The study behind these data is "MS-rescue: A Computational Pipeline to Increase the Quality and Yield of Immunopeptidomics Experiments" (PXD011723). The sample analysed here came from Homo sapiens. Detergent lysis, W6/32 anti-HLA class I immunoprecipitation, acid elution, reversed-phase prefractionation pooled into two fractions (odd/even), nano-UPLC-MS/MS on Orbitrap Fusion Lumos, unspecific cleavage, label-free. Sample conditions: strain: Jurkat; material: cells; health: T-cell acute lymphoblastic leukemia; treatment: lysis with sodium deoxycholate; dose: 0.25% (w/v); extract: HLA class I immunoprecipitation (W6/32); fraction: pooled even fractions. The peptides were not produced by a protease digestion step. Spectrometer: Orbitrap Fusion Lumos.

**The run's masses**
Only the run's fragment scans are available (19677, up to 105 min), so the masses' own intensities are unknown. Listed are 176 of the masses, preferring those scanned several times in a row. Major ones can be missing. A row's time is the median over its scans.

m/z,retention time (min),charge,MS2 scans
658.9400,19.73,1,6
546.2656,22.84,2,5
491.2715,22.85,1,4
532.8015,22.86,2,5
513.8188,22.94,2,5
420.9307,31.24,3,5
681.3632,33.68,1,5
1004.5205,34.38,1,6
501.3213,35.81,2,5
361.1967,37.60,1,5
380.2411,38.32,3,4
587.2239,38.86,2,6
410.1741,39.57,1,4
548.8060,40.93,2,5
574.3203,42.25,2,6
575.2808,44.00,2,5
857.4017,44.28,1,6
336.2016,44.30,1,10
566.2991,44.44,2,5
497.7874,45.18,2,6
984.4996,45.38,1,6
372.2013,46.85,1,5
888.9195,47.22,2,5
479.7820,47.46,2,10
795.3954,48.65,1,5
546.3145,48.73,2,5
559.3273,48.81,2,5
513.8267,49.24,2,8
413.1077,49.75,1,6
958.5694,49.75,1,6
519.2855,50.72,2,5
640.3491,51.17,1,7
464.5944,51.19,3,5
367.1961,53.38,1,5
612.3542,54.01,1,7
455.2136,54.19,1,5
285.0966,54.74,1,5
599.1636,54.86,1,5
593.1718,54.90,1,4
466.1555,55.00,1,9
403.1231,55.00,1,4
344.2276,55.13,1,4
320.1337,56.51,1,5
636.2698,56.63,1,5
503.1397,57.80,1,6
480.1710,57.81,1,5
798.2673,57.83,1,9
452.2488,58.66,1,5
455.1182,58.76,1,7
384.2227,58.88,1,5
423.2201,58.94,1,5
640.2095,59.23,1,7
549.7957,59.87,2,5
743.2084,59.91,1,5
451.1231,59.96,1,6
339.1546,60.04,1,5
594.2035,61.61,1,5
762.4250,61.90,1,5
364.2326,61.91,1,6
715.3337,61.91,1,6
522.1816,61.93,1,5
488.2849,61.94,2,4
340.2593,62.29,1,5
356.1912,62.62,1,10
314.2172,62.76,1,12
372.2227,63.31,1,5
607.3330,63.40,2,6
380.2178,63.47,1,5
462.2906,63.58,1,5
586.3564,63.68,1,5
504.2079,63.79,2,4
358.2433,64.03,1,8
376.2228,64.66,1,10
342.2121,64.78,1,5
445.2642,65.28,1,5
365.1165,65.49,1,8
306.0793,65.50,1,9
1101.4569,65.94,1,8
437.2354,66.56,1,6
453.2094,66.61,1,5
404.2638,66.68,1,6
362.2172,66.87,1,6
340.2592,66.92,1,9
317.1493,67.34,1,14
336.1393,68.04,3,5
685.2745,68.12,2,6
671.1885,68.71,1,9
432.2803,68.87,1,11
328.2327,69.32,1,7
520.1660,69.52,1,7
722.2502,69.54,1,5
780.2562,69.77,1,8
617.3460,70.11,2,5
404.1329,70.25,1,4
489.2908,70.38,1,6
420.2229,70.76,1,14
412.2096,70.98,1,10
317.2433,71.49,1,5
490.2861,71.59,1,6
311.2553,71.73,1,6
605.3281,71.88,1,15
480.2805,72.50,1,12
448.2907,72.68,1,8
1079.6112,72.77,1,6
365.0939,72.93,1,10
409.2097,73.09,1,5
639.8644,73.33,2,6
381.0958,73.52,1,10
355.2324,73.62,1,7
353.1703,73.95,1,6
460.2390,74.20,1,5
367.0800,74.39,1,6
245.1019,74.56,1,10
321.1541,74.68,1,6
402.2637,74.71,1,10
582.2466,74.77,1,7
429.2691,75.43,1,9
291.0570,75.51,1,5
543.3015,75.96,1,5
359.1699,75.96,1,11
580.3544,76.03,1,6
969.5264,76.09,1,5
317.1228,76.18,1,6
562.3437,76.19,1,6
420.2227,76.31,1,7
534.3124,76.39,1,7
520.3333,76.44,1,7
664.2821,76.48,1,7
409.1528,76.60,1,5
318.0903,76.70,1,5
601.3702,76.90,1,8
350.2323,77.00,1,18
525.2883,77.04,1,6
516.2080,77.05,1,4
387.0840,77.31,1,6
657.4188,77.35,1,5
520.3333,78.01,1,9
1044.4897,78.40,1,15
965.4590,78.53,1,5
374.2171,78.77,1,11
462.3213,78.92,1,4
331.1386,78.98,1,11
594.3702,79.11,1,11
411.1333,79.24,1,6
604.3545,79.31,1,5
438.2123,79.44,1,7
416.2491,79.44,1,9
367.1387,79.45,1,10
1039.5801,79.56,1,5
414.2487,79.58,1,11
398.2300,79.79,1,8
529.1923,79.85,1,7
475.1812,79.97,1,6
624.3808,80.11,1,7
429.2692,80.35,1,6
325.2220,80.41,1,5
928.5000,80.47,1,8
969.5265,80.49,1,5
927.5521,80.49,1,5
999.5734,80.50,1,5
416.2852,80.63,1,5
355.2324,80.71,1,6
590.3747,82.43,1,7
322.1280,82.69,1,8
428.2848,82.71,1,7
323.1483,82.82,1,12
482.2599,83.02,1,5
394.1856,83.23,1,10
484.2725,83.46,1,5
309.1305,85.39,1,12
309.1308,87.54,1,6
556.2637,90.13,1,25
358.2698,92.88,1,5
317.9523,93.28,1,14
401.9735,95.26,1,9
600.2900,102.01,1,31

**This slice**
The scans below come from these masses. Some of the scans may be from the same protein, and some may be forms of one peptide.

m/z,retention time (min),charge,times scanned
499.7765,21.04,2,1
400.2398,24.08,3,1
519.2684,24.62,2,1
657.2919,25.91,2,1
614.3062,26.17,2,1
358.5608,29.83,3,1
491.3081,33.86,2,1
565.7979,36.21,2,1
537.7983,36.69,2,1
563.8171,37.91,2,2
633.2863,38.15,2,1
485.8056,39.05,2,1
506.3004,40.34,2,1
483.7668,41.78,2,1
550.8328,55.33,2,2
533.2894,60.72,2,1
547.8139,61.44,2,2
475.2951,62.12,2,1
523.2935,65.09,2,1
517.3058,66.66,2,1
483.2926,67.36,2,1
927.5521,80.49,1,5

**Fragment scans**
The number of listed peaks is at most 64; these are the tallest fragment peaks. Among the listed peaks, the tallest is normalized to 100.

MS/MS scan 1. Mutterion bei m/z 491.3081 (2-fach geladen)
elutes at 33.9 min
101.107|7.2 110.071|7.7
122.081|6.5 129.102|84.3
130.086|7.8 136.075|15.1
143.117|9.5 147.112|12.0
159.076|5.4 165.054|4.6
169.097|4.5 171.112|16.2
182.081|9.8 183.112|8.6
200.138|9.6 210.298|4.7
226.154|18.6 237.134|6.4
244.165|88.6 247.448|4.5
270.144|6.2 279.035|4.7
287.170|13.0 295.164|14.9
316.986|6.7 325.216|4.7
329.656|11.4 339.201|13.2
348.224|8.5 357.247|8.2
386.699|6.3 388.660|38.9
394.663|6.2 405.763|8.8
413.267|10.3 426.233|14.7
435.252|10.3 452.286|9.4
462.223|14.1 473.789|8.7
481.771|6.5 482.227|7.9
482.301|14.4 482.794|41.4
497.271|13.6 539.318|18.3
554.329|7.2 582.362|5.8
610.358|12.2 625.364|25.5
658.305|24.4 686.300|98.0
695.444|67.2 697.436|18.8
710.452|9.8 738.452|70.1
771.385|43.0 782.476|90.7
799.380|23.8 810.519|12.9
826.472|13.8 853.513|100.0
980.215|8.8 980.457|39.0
Peak labels:
147.112 y1+
244.165 y2+
357.247 y3+
695.444 y7+
348.224 y7++
782.476 y8+
853.513 y9+
200.138 b2+
287.170 b3+
554.329 b6+
625.364 b7+
738.452 b8+
129.102 y1-H2O+
130.086 y1-NH3+
226.154 y2-H2O+
183.112 b2-NH3+
270.144 b3-NH3+
101.107 a1+
710.452 a8+
482.301 parent-H2O++
482.794 parent-NH3++
143.117 int. AV-CO
159.076 int. AS
169.097 int. PA
171.112 int. AV
339.201 int. PAVA
452.286 int. PAVAL
Possible identities:
1) KASPAVALPK (99%)
From: Shugoshin 1 (SGO1, Q5FBB7)

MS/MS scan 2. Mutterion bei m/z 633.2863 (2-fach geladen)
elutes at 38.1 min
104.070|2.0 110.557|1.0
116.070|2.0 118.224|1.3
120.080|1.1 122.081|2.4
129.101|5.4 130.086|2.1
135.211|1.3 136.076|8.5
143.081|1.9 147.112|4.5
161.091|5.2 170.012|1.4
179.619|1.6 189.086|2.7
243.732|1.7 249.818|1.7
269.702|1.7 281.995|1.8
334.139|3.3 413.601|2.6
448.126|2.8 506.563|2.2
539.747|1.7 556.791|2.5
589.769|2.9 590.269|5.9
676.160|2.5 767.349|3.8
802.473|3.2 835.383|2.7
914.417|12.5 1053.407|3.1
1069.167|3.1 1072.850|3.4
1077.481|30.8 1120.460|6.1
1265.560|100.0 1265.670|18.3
Peak labels: -
Possible identities: unidentified

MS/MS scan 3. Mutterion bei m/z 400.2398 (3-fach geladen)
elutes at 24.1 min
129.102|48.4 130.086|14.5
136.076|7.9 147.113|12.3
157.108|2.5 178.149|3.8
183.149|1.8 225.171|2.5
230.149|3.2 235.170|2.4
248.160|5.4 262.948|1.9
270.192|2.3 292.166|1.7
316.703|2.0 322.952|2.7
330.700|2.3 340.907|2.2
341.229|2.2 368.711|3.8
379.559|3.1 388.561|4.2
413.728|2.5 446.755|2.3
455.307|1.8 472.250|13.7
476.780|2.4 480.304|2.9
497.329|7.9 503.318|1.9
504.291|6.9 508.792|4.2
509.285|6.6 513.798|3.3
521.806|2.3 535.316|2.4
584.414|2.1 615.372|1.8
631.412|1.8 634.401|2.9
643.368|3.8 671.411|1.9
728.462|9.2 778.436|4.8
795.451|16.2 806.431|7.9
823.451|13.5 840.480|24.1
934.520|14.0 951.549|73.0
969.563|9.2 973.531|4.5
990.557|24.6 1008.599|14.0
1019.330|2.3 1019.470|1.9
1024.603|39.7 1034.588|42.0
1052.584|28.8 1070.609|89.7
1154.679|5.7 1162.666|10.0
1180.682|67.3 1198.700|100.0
Peak labels:
147.113 y1+
248.160 y2+
521.806 y8++
270.192 b2+
341.229 b3+
497.329 b4+
330.700 b5++
823.451 b6+
951.549 b7+
1052.584 b8+
129.102 y1-H2O+
130.086 y1-NH3+
230.149 y2-H2O+
840.480 y6-H2O+
1024.603 y8-H2O+
480.304 b4-NH3+
643.368 b5-NH3+
806.431 b6-NH3+
934.520 b7-NH3+
1034.588 b8-H2O+
1198.700 parent+
504.291 int. LARY
136.076 imm. Y
Possible identities:
1) RLARYYKTK (99%)
From: Small ribosomal subunit protein uS15 (RPS13, P62277)

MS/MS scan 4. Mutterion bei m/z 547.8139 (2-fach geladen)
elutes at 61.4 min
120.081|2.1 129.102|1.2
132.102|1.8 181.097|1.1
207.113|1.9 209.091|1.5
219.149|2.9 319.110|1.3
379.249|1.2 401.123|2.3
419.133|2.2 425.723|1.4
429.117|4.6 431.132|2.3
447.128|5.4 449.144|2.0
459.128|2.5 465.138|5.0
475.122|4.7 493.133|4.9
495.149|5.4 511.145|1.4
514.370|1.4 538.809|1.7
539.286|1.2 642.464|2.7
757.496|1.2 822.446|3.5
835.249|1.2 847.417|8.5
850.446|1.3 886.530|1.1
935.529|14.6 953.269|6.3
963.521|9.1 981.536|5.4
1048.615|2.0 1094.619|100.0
Peak labels:
132.102 y1+
514.370 y4+
642.464 y5+
757.496 y6+
379.249 y6++
886.530 y7+
209.091 b2+
850.446 b7+
425.723 b7++
963.521 b8+
181.097 a2+
822.446 a7+
935.529 a8+
538.809 parent-H2O++
1094.619 parent+
Possible identities:
1) [-17.0265]-QPEDKRLLL (90%)
From: Integrin alpha-6 (ITGA6, P23229)

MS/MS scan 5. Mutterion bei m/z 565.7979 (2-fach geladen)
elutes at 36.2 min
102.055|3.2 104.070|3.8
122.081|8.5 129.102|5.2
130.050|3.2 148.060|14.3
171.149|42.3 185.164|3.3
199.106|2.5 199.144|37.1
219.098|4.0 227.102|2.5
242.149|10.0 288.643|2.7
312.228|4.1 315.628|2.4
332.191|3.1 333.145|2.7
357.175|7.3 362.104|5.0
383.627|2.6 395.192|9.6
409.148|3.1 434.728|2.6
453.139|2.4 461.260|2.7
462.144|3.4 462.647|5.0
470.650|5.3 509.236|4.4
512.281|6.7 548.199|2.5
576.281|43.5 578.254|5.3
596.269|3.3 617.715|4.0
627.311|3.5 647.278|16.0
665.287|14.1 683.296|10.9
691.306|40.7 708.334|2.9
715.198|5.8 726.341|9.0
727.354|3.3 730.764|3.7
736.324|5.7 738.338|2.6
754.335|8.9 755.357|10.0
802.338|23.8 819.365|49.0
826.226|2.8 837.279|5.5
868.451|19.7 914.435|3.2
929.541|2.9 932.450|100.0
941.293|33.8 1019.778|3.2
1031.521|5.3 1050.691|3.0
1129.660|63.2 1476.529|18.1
Peak labels:
332.191 y3+
576.281 y5+
288.643 y5++
691.306 y6+
819.365 y7+
932.450 y8+
1031.521 y9+
199.144 b2+
312.228 b3+
129.102 y1-H2O+
512.281 y5-CH4SO+
627.311 y6-CH4SO+
802.338 y7-NH3+
868.451 y8-CH4SO+
914.435 y8-H2O+
171.149 a2+
242.149 int. IQ
357.175 int. IQD
Possible identities:
1) VVIQDPM[+15.9949]GQK (99%)
From: Filamin-A (FLNA, P21333)

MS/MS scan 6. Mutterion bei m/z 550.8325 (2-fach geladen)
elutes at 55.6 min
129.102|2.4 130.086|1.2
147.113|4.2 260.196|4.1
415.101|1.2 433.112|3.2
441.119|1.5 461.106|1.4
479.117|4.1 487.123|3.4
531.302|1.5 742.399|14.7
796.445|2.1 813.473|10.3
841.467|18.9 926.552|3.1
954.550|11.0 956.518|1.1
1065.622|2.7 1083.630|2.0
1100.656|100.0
Peak labels:
147.113 y1+
260.196 y2+
531.302 b5+
742.399 b7+
841.467 b8+
954.550 b9+
129.102 y1-H2O+
130.086 y1-NH3+
813.473 a8+
926.552 a9+
1100.656 parent+
Possible identities:
1) GLRGFPNVLK (90%)
From: Mpv17-like protein 2 (MPV17L2, Q567V2)

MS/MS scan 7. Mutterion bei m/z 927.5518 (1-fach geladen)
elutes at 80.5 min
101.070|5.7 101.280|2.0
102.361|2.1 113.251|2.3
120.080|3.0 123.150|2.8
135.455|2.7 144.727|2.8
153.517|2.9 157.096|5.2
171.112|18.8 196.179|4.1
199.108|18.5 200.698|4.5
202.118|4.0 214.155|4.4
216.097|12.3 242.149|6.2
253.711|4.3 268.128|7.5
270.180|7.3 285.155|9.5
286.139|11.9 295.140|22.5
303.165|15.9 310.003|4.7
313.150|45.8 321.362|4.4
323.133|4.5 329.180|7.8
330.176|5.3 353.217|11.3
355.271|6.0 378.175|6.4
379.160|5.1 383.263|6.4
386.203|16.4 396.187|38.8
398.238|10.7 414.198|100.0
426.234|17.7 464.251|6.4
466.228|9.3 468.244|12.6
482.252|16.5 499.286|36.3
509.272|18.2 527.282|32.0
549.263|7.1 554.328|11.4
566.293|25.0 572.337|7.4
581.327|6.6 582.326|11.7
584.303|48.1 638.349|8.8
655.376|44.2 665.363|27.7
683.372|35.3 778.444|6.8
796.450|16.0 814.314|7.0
Peak labels:
199.108 b2+
286.139 b3+
414.198 b4+
527.282 b5+
584.303 b6+
683.372 b7+
796.450 b8+
383.263 y4-H2O+
396.187 b4-H2O+
509.272 b5-H2O+
566.293 b6-H2O+
665.363 b7-H2O+
778.444 b8-H2O+
171.112 a2+
386.203 a4+
499.286 a5+
655.376 a7+
157.096 int. GV
214.155 int. QI-CO
216.097 int. SQ
242.149 int. QI
270.180 int. IGV
295.140 int. PSQ-H2O
313.150 int. PSQ
329.180 int. SQI
398.238 int. QIGV
426.234 int. PSQI
582.326 int. PSQIGV
101.070 imm. Q
Possible identities:
1) TPSQIGVIL (99%)
From: Small ribosomal subunit protein uS15 (RPS13, P62277)

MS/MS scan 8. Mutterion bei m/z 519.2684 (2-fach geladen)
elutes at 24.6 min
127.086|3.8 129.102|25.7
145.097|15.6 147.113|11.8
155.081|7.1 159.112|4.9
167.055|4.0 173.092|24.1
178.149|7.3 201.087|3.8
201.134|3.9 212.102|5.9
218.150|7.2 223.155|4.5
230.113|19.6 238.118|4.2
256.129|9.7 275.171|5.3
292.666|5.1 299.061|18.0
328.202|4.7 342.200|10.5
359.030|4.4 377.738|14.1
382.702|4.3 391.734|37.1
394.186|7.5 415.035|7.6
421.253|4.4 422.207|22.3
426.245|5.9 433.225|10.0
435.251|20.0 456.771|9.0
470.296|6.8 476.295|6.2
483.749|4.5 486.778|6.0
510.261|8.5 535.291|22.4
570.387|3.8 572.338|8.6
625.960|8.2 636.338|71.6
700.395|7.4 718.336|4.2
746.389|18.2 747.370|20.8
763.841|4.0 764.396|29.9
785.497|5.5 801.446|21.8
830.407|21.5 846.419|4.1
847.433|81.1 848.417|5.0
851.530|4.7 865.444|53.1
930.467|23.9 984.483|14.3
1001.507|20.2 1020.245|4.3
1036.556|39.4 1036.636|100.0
Peak labels:
147.113 y1+
275.171 y2+
422.207 y3+
535.291 y4+
636.338 y5+
764.396 y6+
382.702 y6++
865.444 y7+
433.225 y7++
483.749 y8++
173.092 b2+
129.102 y1-H2O+
572.338 y5-CH4SO+
700.395 y6-CH4SO+
746.389 y6-H2O+
747.370 y6-NH3+
801.446 y7-CH4SO+
847.433 y7-H2O+
848.417 y7-NH3+
155.081 b2-H2O+
256.129 b3-H2O+
145.097 a2+
510.261 parent-H2O++
212.102 int. TQ-H2O
230.113 int. TQ
Possible identities:
1) ATTQTIM[+15.9949]QK (99%)
From: DNA repair protein XRCC2 (XRCC2, O43543)

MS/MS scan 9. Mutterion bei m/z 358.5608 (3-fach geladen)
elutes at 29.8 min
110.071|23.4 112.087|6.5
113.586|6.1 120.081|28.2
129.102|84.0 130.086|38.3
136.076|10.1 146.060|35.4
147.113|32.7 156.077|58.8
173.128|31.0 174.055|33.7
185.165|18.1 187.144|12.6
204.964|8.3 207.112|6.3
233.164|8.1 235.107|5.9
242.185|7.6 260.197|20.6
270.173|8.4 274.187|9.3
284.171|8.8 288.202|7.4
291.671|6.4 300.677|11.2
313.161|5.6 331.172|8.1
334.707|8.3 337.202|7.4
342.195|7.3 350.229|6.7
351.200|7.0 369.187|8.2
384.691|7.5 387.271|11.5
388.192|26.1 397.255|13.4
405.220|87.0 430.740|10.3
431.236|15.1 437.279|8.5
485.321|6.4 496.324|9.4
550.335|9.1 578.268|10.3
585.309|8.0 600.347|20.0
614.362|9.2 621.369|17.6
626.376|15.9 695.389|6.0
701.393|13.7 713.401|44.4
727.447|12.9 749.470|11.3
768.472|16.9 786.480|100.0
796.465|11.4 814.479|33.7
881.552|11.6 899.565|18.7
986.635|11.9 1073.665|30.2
Peak labels:
147.113 y1+
260.197 y2+
187.144 y3++
437.279 y7++
986.635 y8+
485.321 b4+
600.347 b5+
300.677 b5++
701.393 b6+
351.200 b6++
814.479 b7+
129.102 y1-H2O+
130.086 y1-NH3+
242.185 y2-H2O+
291.671 b5-H2O++
342.195 b6-H2O++
796.465 b7-H2O+
173.128 a2+
786.480 a7+
1073.665 parent+
112.087 imm. R-NH3
Possible identities:
1) SLRKDTLLK (99%)
From: Inositol polyphosphate-4-phosphatase type I A (INPP4A, Q96PE3)

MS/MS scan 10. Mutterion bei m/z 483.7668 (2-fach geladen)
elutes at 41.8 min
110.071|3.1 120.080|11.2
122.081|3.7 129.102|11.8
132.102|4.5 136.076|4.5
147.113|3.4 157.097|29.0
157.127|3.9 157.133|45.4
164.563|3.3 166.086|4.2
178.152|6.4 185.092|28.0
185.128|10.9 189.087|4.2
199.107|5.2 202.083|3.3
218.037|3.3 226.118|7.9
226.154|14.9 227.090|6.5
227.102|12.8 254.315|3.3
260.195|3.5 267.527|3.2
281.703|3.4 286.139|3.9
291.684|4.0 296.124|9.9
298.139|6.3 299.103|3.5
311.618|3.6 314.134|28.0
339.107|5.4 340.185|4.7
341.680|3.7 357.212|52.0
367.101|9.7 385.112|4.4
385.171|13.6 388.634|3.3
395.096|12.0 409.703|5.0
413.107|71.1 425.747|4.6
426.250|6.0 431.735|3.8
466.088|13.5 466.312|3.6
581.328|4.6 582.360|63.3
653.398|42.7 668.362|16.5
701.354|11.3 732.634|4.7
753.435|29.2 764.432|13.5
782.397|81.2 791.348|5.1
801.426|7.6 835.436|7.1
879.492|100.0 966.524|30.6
Peak labels:
132.102 y1+
357.212 y3+
582.360 y5+
291.684 y5++
653.398 y6+
879.492 y8+
185.092 b2+
314.134 b3+
385.171 b4+
835.436 b8+
340.185 y3-NH3+
764.432 y7-H2O+
431.735 y8-NH3++
296.124 b3-H2O+
409.703 b8-NH3++
157.097 a2+
286.139 a3+
966.524 parent+
199.107 int. PE-CO
226.118 int. PQ
226.154 int. PK
227.102 int. PE
298.139 int. PEA
Possible identities:
1) SPEAPKPQL (99%)
From: TBC1 domain family member 10B (TBC1D10B, Q4KMP7)

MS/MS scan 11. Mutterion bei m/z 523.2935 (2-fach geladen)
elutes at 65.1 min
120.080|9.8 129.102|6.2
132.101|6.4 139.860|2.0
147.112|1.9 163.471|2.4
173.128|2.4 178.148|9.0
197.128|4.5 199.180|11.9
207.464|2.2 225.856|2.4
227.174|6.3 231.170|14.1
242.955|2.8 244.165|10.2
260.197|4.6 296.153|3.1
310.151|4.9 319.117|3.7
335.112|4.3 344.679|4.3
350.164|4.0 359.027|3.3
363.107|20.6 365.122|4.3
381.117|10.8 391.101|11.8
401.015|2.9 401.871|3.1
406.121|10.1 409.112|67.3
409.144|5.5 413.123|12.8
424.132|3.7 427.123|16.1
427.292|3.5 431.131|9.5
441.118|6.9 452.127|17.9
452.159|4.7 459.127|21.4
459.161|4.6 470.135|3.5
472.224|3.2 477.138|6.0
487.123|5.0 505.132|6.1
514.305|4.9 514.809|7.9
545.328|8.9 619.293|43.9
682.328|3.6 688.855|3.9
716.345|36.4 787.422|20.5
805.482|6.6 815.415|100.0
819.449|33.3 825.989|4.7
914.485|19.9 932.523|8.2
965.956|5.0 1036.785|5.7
Peak labels:
132.101 y1+
231.170 y2+
427.292 y4+
472.224 b4+
619.293 b5+
310.151 b5++
716.345 b6+
815.415 b7+
914.485 b8+
350.164 b6-NH3++
787.422 a7+
120.080 imm. F
Possible identities:
1) NRSNFPVVL (85%)
From: Putative serine/threonine-protein phosphatase 4 regulatory subunit 1-like (PPP4R1L, Q9P1A2)

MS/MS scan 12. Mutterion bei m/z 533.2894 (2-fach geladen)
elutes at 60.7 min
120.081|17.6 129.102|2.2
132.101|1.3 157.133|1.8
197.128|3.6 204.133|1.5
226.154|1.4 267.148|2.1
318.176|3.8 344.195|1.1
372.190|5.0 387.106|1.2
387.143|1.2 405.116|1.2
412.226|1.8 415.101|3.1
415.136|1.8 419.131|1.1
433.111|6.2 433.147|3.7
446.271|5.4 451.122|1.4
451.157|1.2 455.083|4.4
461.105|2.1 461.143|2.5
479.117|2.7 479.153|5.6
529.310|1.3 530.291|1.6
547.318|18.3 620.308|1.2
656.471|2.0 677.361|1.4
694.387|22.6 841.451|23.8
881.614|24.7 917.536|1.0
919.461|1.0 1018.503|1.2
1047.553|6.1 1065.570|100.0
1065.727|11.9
Peak labels:
204.133 y2+
318.176 y3+
446.271 y4+
547.318 y5+
694.387 y6+
841.451 y7+
372.190 b3+
620.308 b5+
919.461 b8+
129.102 y1-H2O+
529.310 y5-H2O+
530.291 y5-NH3+
677.361 y6-NH3+
412.226 y7-H2O++
197.128 a2+
344.195 a3+
1065.570 parent+
120.081 imm. F
Possible identities:
1) [-17.0265]-QIFFTKNGK (99%)
From: SPRY domain-containing protein 3 (SPRYD3, Q8NCJ5)

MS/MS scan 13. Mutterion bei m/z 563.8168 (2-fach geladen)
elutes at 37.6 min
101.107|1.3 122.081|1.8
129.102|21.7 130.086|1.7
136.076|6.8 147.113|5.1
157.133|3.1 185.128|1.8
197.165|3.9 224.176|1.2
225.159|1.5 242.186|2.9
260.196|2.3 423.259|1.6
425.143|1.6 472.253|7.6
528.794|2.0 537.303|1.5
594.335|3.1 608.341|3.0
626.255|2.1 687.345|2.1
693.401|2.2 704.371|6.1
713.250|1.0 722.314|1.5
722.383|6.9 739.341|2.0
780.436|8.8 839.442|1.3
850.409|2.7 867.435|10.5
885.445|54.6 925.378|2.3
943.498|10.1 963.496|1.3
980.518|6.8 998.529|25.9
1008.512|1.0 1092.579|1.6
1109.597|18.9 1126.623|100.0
Peak labels:
147.113 y1+
260.196 y2+
423.259 y3+
537.303 y4+
608.341 y5+
722.383 y6+
885.445 y7+
998.529 y8+
242.186 b2+
704.371 b6+
867.435 b7+
980.518 b8+
129.102 y1-H2O+
130.086 y1-NH3+
224.176 b2-H2O+
225.159 b2-NH3+
687.345 b6-NH3+
850.409 b7-NH3+
963.496 b8-NH3+
101.107 a1+
839.442 a7+
1126.623 parent+
136.076 imm. Y
Possible identities:
1) KIYNANYLK (99%)
From: Protein FAM216A (FAM216A, Q8WUB2)
Apparently also in the isolation window: ALYSVYRQK [z=2] - b2+ 185.128, y4+ 594.335, y5+ 693.401, y6+ 780.436, y7+ 943.498

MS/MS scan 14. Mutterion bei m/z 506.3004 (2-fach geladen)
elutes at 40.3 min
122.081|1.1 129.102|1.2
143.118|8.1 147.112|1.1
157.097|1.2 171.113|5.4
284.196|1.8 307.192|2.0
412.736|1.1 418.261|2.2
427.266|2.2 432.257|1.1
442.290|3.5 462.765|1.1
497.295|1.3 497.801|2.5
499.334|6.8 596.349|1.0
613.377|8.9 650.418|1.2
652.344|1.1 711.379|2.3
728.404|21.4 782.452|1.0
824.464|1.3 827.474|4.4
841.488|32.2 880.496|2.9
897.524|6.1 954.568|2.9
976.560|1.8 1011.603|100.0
Peak labels:
147.112 y1+
499.334 y4+
613.377 y5+
307.192 y5++
728.404 y6+
841.488 y7+
954.568 y8+
171.113 b2+
284.196 b3+
129.102 y1-H2O+
596.349 y5-NH3+
711.379 y6-NH3+
824.464 y7-NH3+
412.736 y7-NH3++
143.118 a2+
497.295 parent-H2O++
Possible identities:
1) GLLDNPRVK (99%)
From: Serine palmitoyltransferase 1 (SPTLC1, O15269)

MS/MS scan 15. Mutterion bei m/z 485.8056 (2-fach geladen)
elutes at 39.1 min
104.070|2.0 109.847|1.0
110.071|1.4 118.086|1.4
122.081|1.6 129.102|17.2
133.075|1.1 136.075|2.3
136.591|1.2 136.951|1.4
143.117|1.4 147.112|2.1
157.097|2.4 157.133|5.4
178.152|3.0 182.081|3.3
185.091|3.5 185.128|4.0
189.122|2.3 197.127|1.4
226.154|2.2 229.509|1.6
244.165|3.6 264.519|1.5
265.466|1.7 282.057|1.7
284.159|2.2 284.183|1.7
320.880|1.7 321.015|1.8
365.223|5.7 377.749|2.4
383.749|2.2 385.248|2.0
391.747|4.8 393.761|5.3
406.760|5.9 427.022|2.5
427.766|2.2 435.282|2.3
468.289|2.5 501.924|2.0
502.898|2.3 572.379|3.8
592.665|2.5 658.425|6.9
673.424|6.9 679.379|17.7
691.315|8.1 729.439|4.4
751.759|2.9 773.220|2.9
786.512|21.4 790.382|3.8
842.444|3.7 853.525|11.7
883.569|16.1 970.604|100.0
Peak labels:
118.086 y1+
189.122 y2+
658.425 y6+
786.512 y7+
393.761 y7++
883.569 y8+
185.091 b2+
391.747 b7++
853.525 b8+
385.248 y7-NH3++
157.097 a2+
970.604 parent+
Possible identities:
1) SPKLRSIAV (99%)
From: Testis-expressed protein 264 (TEX264, Q9Y6I9)

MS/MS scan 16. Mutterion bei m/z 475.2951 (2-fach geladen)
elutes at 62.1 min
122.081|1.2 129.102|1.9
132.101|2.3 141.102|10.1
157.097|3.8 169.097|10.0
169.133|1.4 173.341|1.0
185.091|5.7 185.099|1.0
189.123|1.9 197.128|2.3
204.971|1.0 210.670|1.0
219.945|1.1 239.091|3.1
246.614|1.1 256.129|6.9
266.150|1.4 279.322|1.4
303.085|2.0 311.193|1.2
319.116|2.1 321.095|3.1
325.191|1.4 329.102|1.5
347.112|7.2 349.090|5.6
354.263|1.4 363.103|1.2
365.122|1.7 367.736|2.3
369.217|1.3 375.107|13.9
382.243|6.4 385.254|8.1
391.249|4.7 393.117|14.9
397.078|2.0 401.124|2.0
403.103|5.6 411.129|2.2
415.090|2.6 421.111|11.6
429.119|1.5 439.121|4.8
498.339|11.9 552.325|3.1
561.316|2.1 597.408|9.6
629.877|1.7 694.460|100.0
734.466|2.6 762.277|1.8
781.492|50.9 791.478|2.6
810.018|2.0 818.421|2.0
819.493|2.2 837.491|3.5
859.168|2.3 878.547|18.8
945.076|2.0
Peak labels:
132.101 y1+
385.254 y3+
498.339 y4+
597.408 y5+
694.460 y6+
781.492 y7+
391.249 y7++
878.547 y8+
169.097 b2+
256.129 b3+
382.243 y7-H2O++
141.102 a2+
157.097 int. PS-CO
169.133 int. PV-CO
185.091 int. PS
197.128 int. PV
Possible identities:
1) APSPVIPRL (99%)
From: Transcription initiation factor TFIID subunit 3 (TAF3, Q5VWG9)

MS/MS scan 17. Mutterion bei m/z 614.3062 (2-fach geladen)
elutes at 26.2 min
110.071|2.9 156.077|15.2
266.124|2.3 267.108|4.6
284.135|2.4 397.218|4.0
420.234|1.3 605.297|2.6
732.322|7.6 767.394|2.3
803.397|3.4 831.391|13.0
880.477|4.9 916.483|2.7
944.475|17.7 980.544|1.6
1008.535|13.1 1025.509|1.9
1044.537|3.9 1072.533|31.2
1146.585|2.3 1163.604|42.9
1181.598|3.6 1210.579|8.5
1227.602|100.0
Peak labels:
156.077 y1+
284.135 y2+
397.218 y3+
732.322 b5+
831.391 b6+
944.475 b7+
1072.533 b8+
266.124 y2-H2O+
267.108 y2-NH3+
767.394 b6-CH4SO+
880.477 b7-CH4SO+
1008.535 b8-CH4SO+
420.234 a3+
803.397 a6+
916.483 a7+
1044.537 a8+
605.297 parent-H2O++
1227.602 parent+
110.071 imm. H
Possible identities:
1) RQYM[+15.9949]HVLQH (99%)
From: Protein FAM216A (FAM216A, Q8WUB2)

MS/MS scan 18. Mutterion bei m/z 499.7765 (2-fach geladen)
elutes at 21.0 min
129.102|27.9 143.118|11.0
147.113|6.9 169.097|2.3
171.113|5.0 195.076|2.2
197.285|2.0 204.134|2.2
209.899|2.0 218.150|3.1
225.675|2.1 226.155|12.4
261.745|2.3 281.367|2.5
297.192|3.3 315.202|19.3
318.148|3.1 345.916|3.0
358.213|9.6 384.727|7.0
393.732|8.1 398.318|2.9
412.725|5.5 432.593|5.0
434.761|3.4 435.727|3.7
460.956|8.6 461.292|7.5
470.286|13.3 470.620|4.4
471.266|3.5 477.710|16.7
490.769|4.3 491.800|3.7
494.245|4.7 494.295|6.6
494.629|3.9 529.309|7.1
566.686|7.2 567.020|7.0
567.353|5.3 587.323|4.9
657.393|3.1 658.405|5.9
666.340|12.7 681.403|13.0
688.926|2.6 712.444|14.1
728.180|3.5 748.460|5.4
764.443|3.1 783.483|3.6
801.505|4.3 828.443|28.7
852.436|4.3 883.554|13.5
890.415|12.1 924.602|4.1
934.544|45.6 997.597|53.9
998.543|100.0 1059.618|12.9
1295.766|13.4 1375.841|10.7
Peak labels:
147.113 y1+
218.150 y2+
315.202 y3+
681.403 y6+
828.443 y7+
471.266 y8++
171.113 b2+
318.148 b3+
852.436 b8+
129.102 y1-H2O+
297.192 y3-H2O+
764.443 y7-CH4SO+
666.340 b6-H2O+
143.118 a2+
490.769 parent-H2O++
998.543 parent+
Possible identities:
1) GLM[+15.9949]TKHPAK (99%)
From: Protein kinase C alpha type (PRKCA, P17252)

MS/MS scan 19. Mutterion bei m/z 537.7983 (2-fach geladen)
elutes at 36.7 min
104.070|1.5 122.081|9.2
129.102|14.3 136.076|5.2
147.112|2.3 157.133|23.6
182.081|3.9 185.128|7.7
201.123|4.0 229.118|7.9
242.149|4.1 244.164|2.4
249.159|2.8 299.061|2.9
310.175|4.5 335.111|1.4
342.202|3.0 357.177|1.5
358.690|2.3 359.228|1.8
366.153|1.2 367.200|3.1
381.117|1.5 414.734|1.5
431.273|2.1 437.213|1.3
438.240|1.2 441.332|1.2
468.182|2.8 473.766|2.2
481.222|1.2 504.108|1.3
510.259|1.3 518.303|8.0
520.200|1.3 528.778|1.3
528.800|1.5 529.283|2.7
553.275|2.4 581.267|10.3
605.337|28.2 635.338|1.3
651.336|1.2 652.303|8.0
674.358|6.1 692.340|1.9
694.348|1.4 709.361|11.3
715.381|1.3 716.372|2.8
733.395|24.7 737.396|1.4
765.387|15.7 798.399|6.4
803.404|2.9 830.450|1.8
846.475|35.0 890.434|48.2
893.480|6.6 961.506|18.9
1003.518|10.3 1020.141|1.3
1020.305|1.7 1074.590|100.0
Peak labels:
147.112 y1+
431.273 y4+
518.303 y5+
605.337 y6+
733.395 y7+
367.200 y7++
846.475 y8+
961.506 y9+
229.118 b2+
342.202 b3+
129.102 y1-H2O+
715.381 y7-H2O+
716.372 y7-NH3+
358.690 y7-NH3++
414.734 y8-H2O++
201.123 a2+
529.283 parent-NH3++
1074.590 parent+
357.177 int. DIQ
Possible identities:
1) LDIQSSGRAK (99%)
From: Eukaryotic translation initiation factor 3 subunit C-like protein (EIF3CL, B5ME19) (or a close relative)

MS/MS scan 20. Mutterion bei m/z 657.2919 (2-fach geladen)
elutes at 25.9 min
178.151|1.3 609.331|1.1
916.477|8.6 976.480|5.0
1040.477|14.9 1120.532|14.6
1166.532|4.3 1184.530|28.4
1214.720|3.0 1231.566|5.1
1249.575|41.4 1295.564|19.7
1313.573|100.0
Peak labels: -
Possible identities: not identified

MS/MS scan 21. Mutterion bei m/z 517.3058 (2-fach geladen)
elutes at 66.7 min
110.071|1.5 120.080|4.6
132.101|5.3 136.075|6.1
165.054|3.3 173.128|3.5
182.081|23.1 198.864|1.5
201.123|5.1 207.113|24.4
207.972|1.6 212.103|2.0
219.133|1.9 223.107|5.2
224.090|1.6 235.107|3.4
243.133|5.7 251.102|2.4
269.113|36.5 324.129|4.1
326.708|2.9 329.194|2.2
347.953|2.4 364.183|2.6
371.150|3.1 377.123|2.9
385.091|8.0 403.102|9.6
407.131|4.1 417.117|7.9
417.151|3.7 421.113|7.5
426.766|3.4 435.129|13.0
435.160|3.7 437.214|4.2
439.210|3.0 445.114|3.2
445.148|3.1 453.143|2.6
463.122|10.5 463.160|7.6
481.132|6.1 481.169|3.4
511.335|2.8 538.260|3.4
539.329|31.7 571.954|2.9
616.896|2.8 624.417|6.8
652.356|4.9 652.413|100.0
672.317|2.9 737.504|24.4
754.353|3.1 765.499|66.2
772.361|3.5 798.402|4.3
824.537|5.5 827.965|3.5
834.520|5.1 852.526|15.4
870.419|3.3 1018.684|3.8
Peak labels:
182.081 y1+
269.113 y2+
329.194 b3+
539.329 b5+
652.413 b6+
326.708 b6++
765.499 b7+
852.526 b8+
426.766 b8++
251.102 y2-H2O+
364.183 y3-H2O+
834.520 b8-H2O+
511.335 a5+
624.417 a6+
737.504 a7+
824.537 a8+
173.128 int. LS-CO
201.123 int. LS
136.075 imm. Y
Possible identities:
1) RTAPLLLSY (99%)
From: Nuclear pore complex protein Nup160 (NUP160, Q12769)

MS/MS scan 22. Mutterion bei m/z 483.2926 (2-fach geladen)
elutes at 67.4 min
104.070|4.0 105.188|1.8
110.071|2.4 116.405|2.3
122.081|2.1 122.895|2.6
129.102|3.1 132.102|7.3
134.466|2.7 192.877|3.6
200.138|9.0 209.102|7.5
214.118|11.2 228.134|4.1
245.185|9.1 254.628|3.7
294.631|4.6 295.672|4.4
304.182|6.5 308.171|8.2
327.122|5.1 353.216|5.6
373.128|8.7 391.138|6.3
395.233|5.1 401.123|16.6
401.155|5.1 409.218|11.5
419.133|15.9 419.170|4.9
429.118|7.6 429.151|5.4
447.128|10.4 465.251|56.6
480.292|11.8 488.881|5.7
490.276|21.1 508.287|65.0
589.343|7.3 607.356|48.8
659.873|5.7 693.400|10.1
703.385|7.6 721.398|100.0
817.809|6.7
Peak labels:
132.102 y1+
245.185 y2+
209.102 b2+
308.171 b3+
409.218 b4+
508.287 b5+
607.356 b6+
304.182 b6++
721.398 b7+
490.276 b5-H2O+
589.343 b6-H2O+
703.385 b7-H2O+
480.292 a5+
693.400 a7+
200.138 int. NI-CO
214.118 int. VN
228.134 int. NI
110.071 imm. H
Possible identities:
1) HAVTVVNIL (99%)
From: Zinc finger protein 106 (ZNF106, Q9H2Y7)

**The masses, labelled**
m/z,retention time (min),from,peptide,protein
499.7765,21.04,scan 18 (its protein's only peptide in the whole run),GLM[+15.9949]TKHPAK,PRKCA (rests on one peptide)
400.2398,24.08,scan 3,RLARYYKTK,RPS13
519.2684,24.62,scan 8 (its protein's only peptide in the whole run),ATTQTIM[+15.9949]QK,XRCC2 (rests on one peptide)
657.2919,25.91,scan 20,unassigned,-
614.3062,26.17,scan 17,RQYM[+15.9949]HVLQH,FAM216A
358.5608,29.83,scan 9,SLRKDTLLK,INPP4A
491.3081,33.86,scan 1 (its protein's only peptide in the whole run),KASPAVALPK,SGO1 (rests on one peptide)
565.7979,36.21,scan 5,VVIQDPM[+15.9949]GQK,FLNA
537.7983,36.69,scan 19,LDIQSSGRAK,EIF3CL (or a close relative)
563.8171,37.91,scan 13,KIYNANYLK,FAM216A
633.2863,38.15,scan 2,unassigned,-
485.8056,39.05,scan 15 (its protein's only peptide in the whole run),SPKLRSIAV,TEX264 (rests on one peptide)
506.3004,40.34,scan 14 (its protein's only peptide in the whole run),GLLDNPRVK,SPTLC1 (rests on one peptide)
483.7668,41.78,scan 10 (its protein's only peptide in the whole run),SPEAPKPQL,TBC1D10B (rests on one peptide)
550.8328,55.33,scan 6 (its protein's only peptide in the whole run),GLRGFPNVLK,MPV17L2 (rests on one peptide)
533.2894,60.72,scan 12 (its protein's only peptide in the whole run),[-17.0265]-QIFFTKNGK,SPRYD3 (rests on one peptide)
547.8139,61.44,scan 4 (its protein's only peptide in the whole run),[-17.0265]-QPEDKRLLL,ITGA6 (rests on one peptide)
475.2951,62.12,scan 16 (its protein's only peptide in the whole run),APSPVIPRL,TAF3 (rests on one peptide)
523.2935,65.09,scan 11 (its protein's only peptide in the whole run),NRSNFPVVL,PPP4R1L (rests on one peptide)
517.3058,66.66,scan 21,RTAPLLLSY,NUP160
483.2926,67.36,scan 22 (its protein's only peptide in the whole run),HAVTVVNIL,ZNF106 (rests on one peptide)
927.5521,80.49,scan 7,TPSQIGVIL,RPS13

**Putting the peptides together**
- Scans 3 and 7: 2 peptides of Small ribosomal subunit protein uS15 (RPS13, P62277). These scans cover residues 46-54 and 124-132 of its 151 residues.
- Scans 13 and 17: 2 peptides of Protein FAM216A (FAM216A, Q8WUB2). These scans cover residues 119-127 and 132-140 of its 273 residues.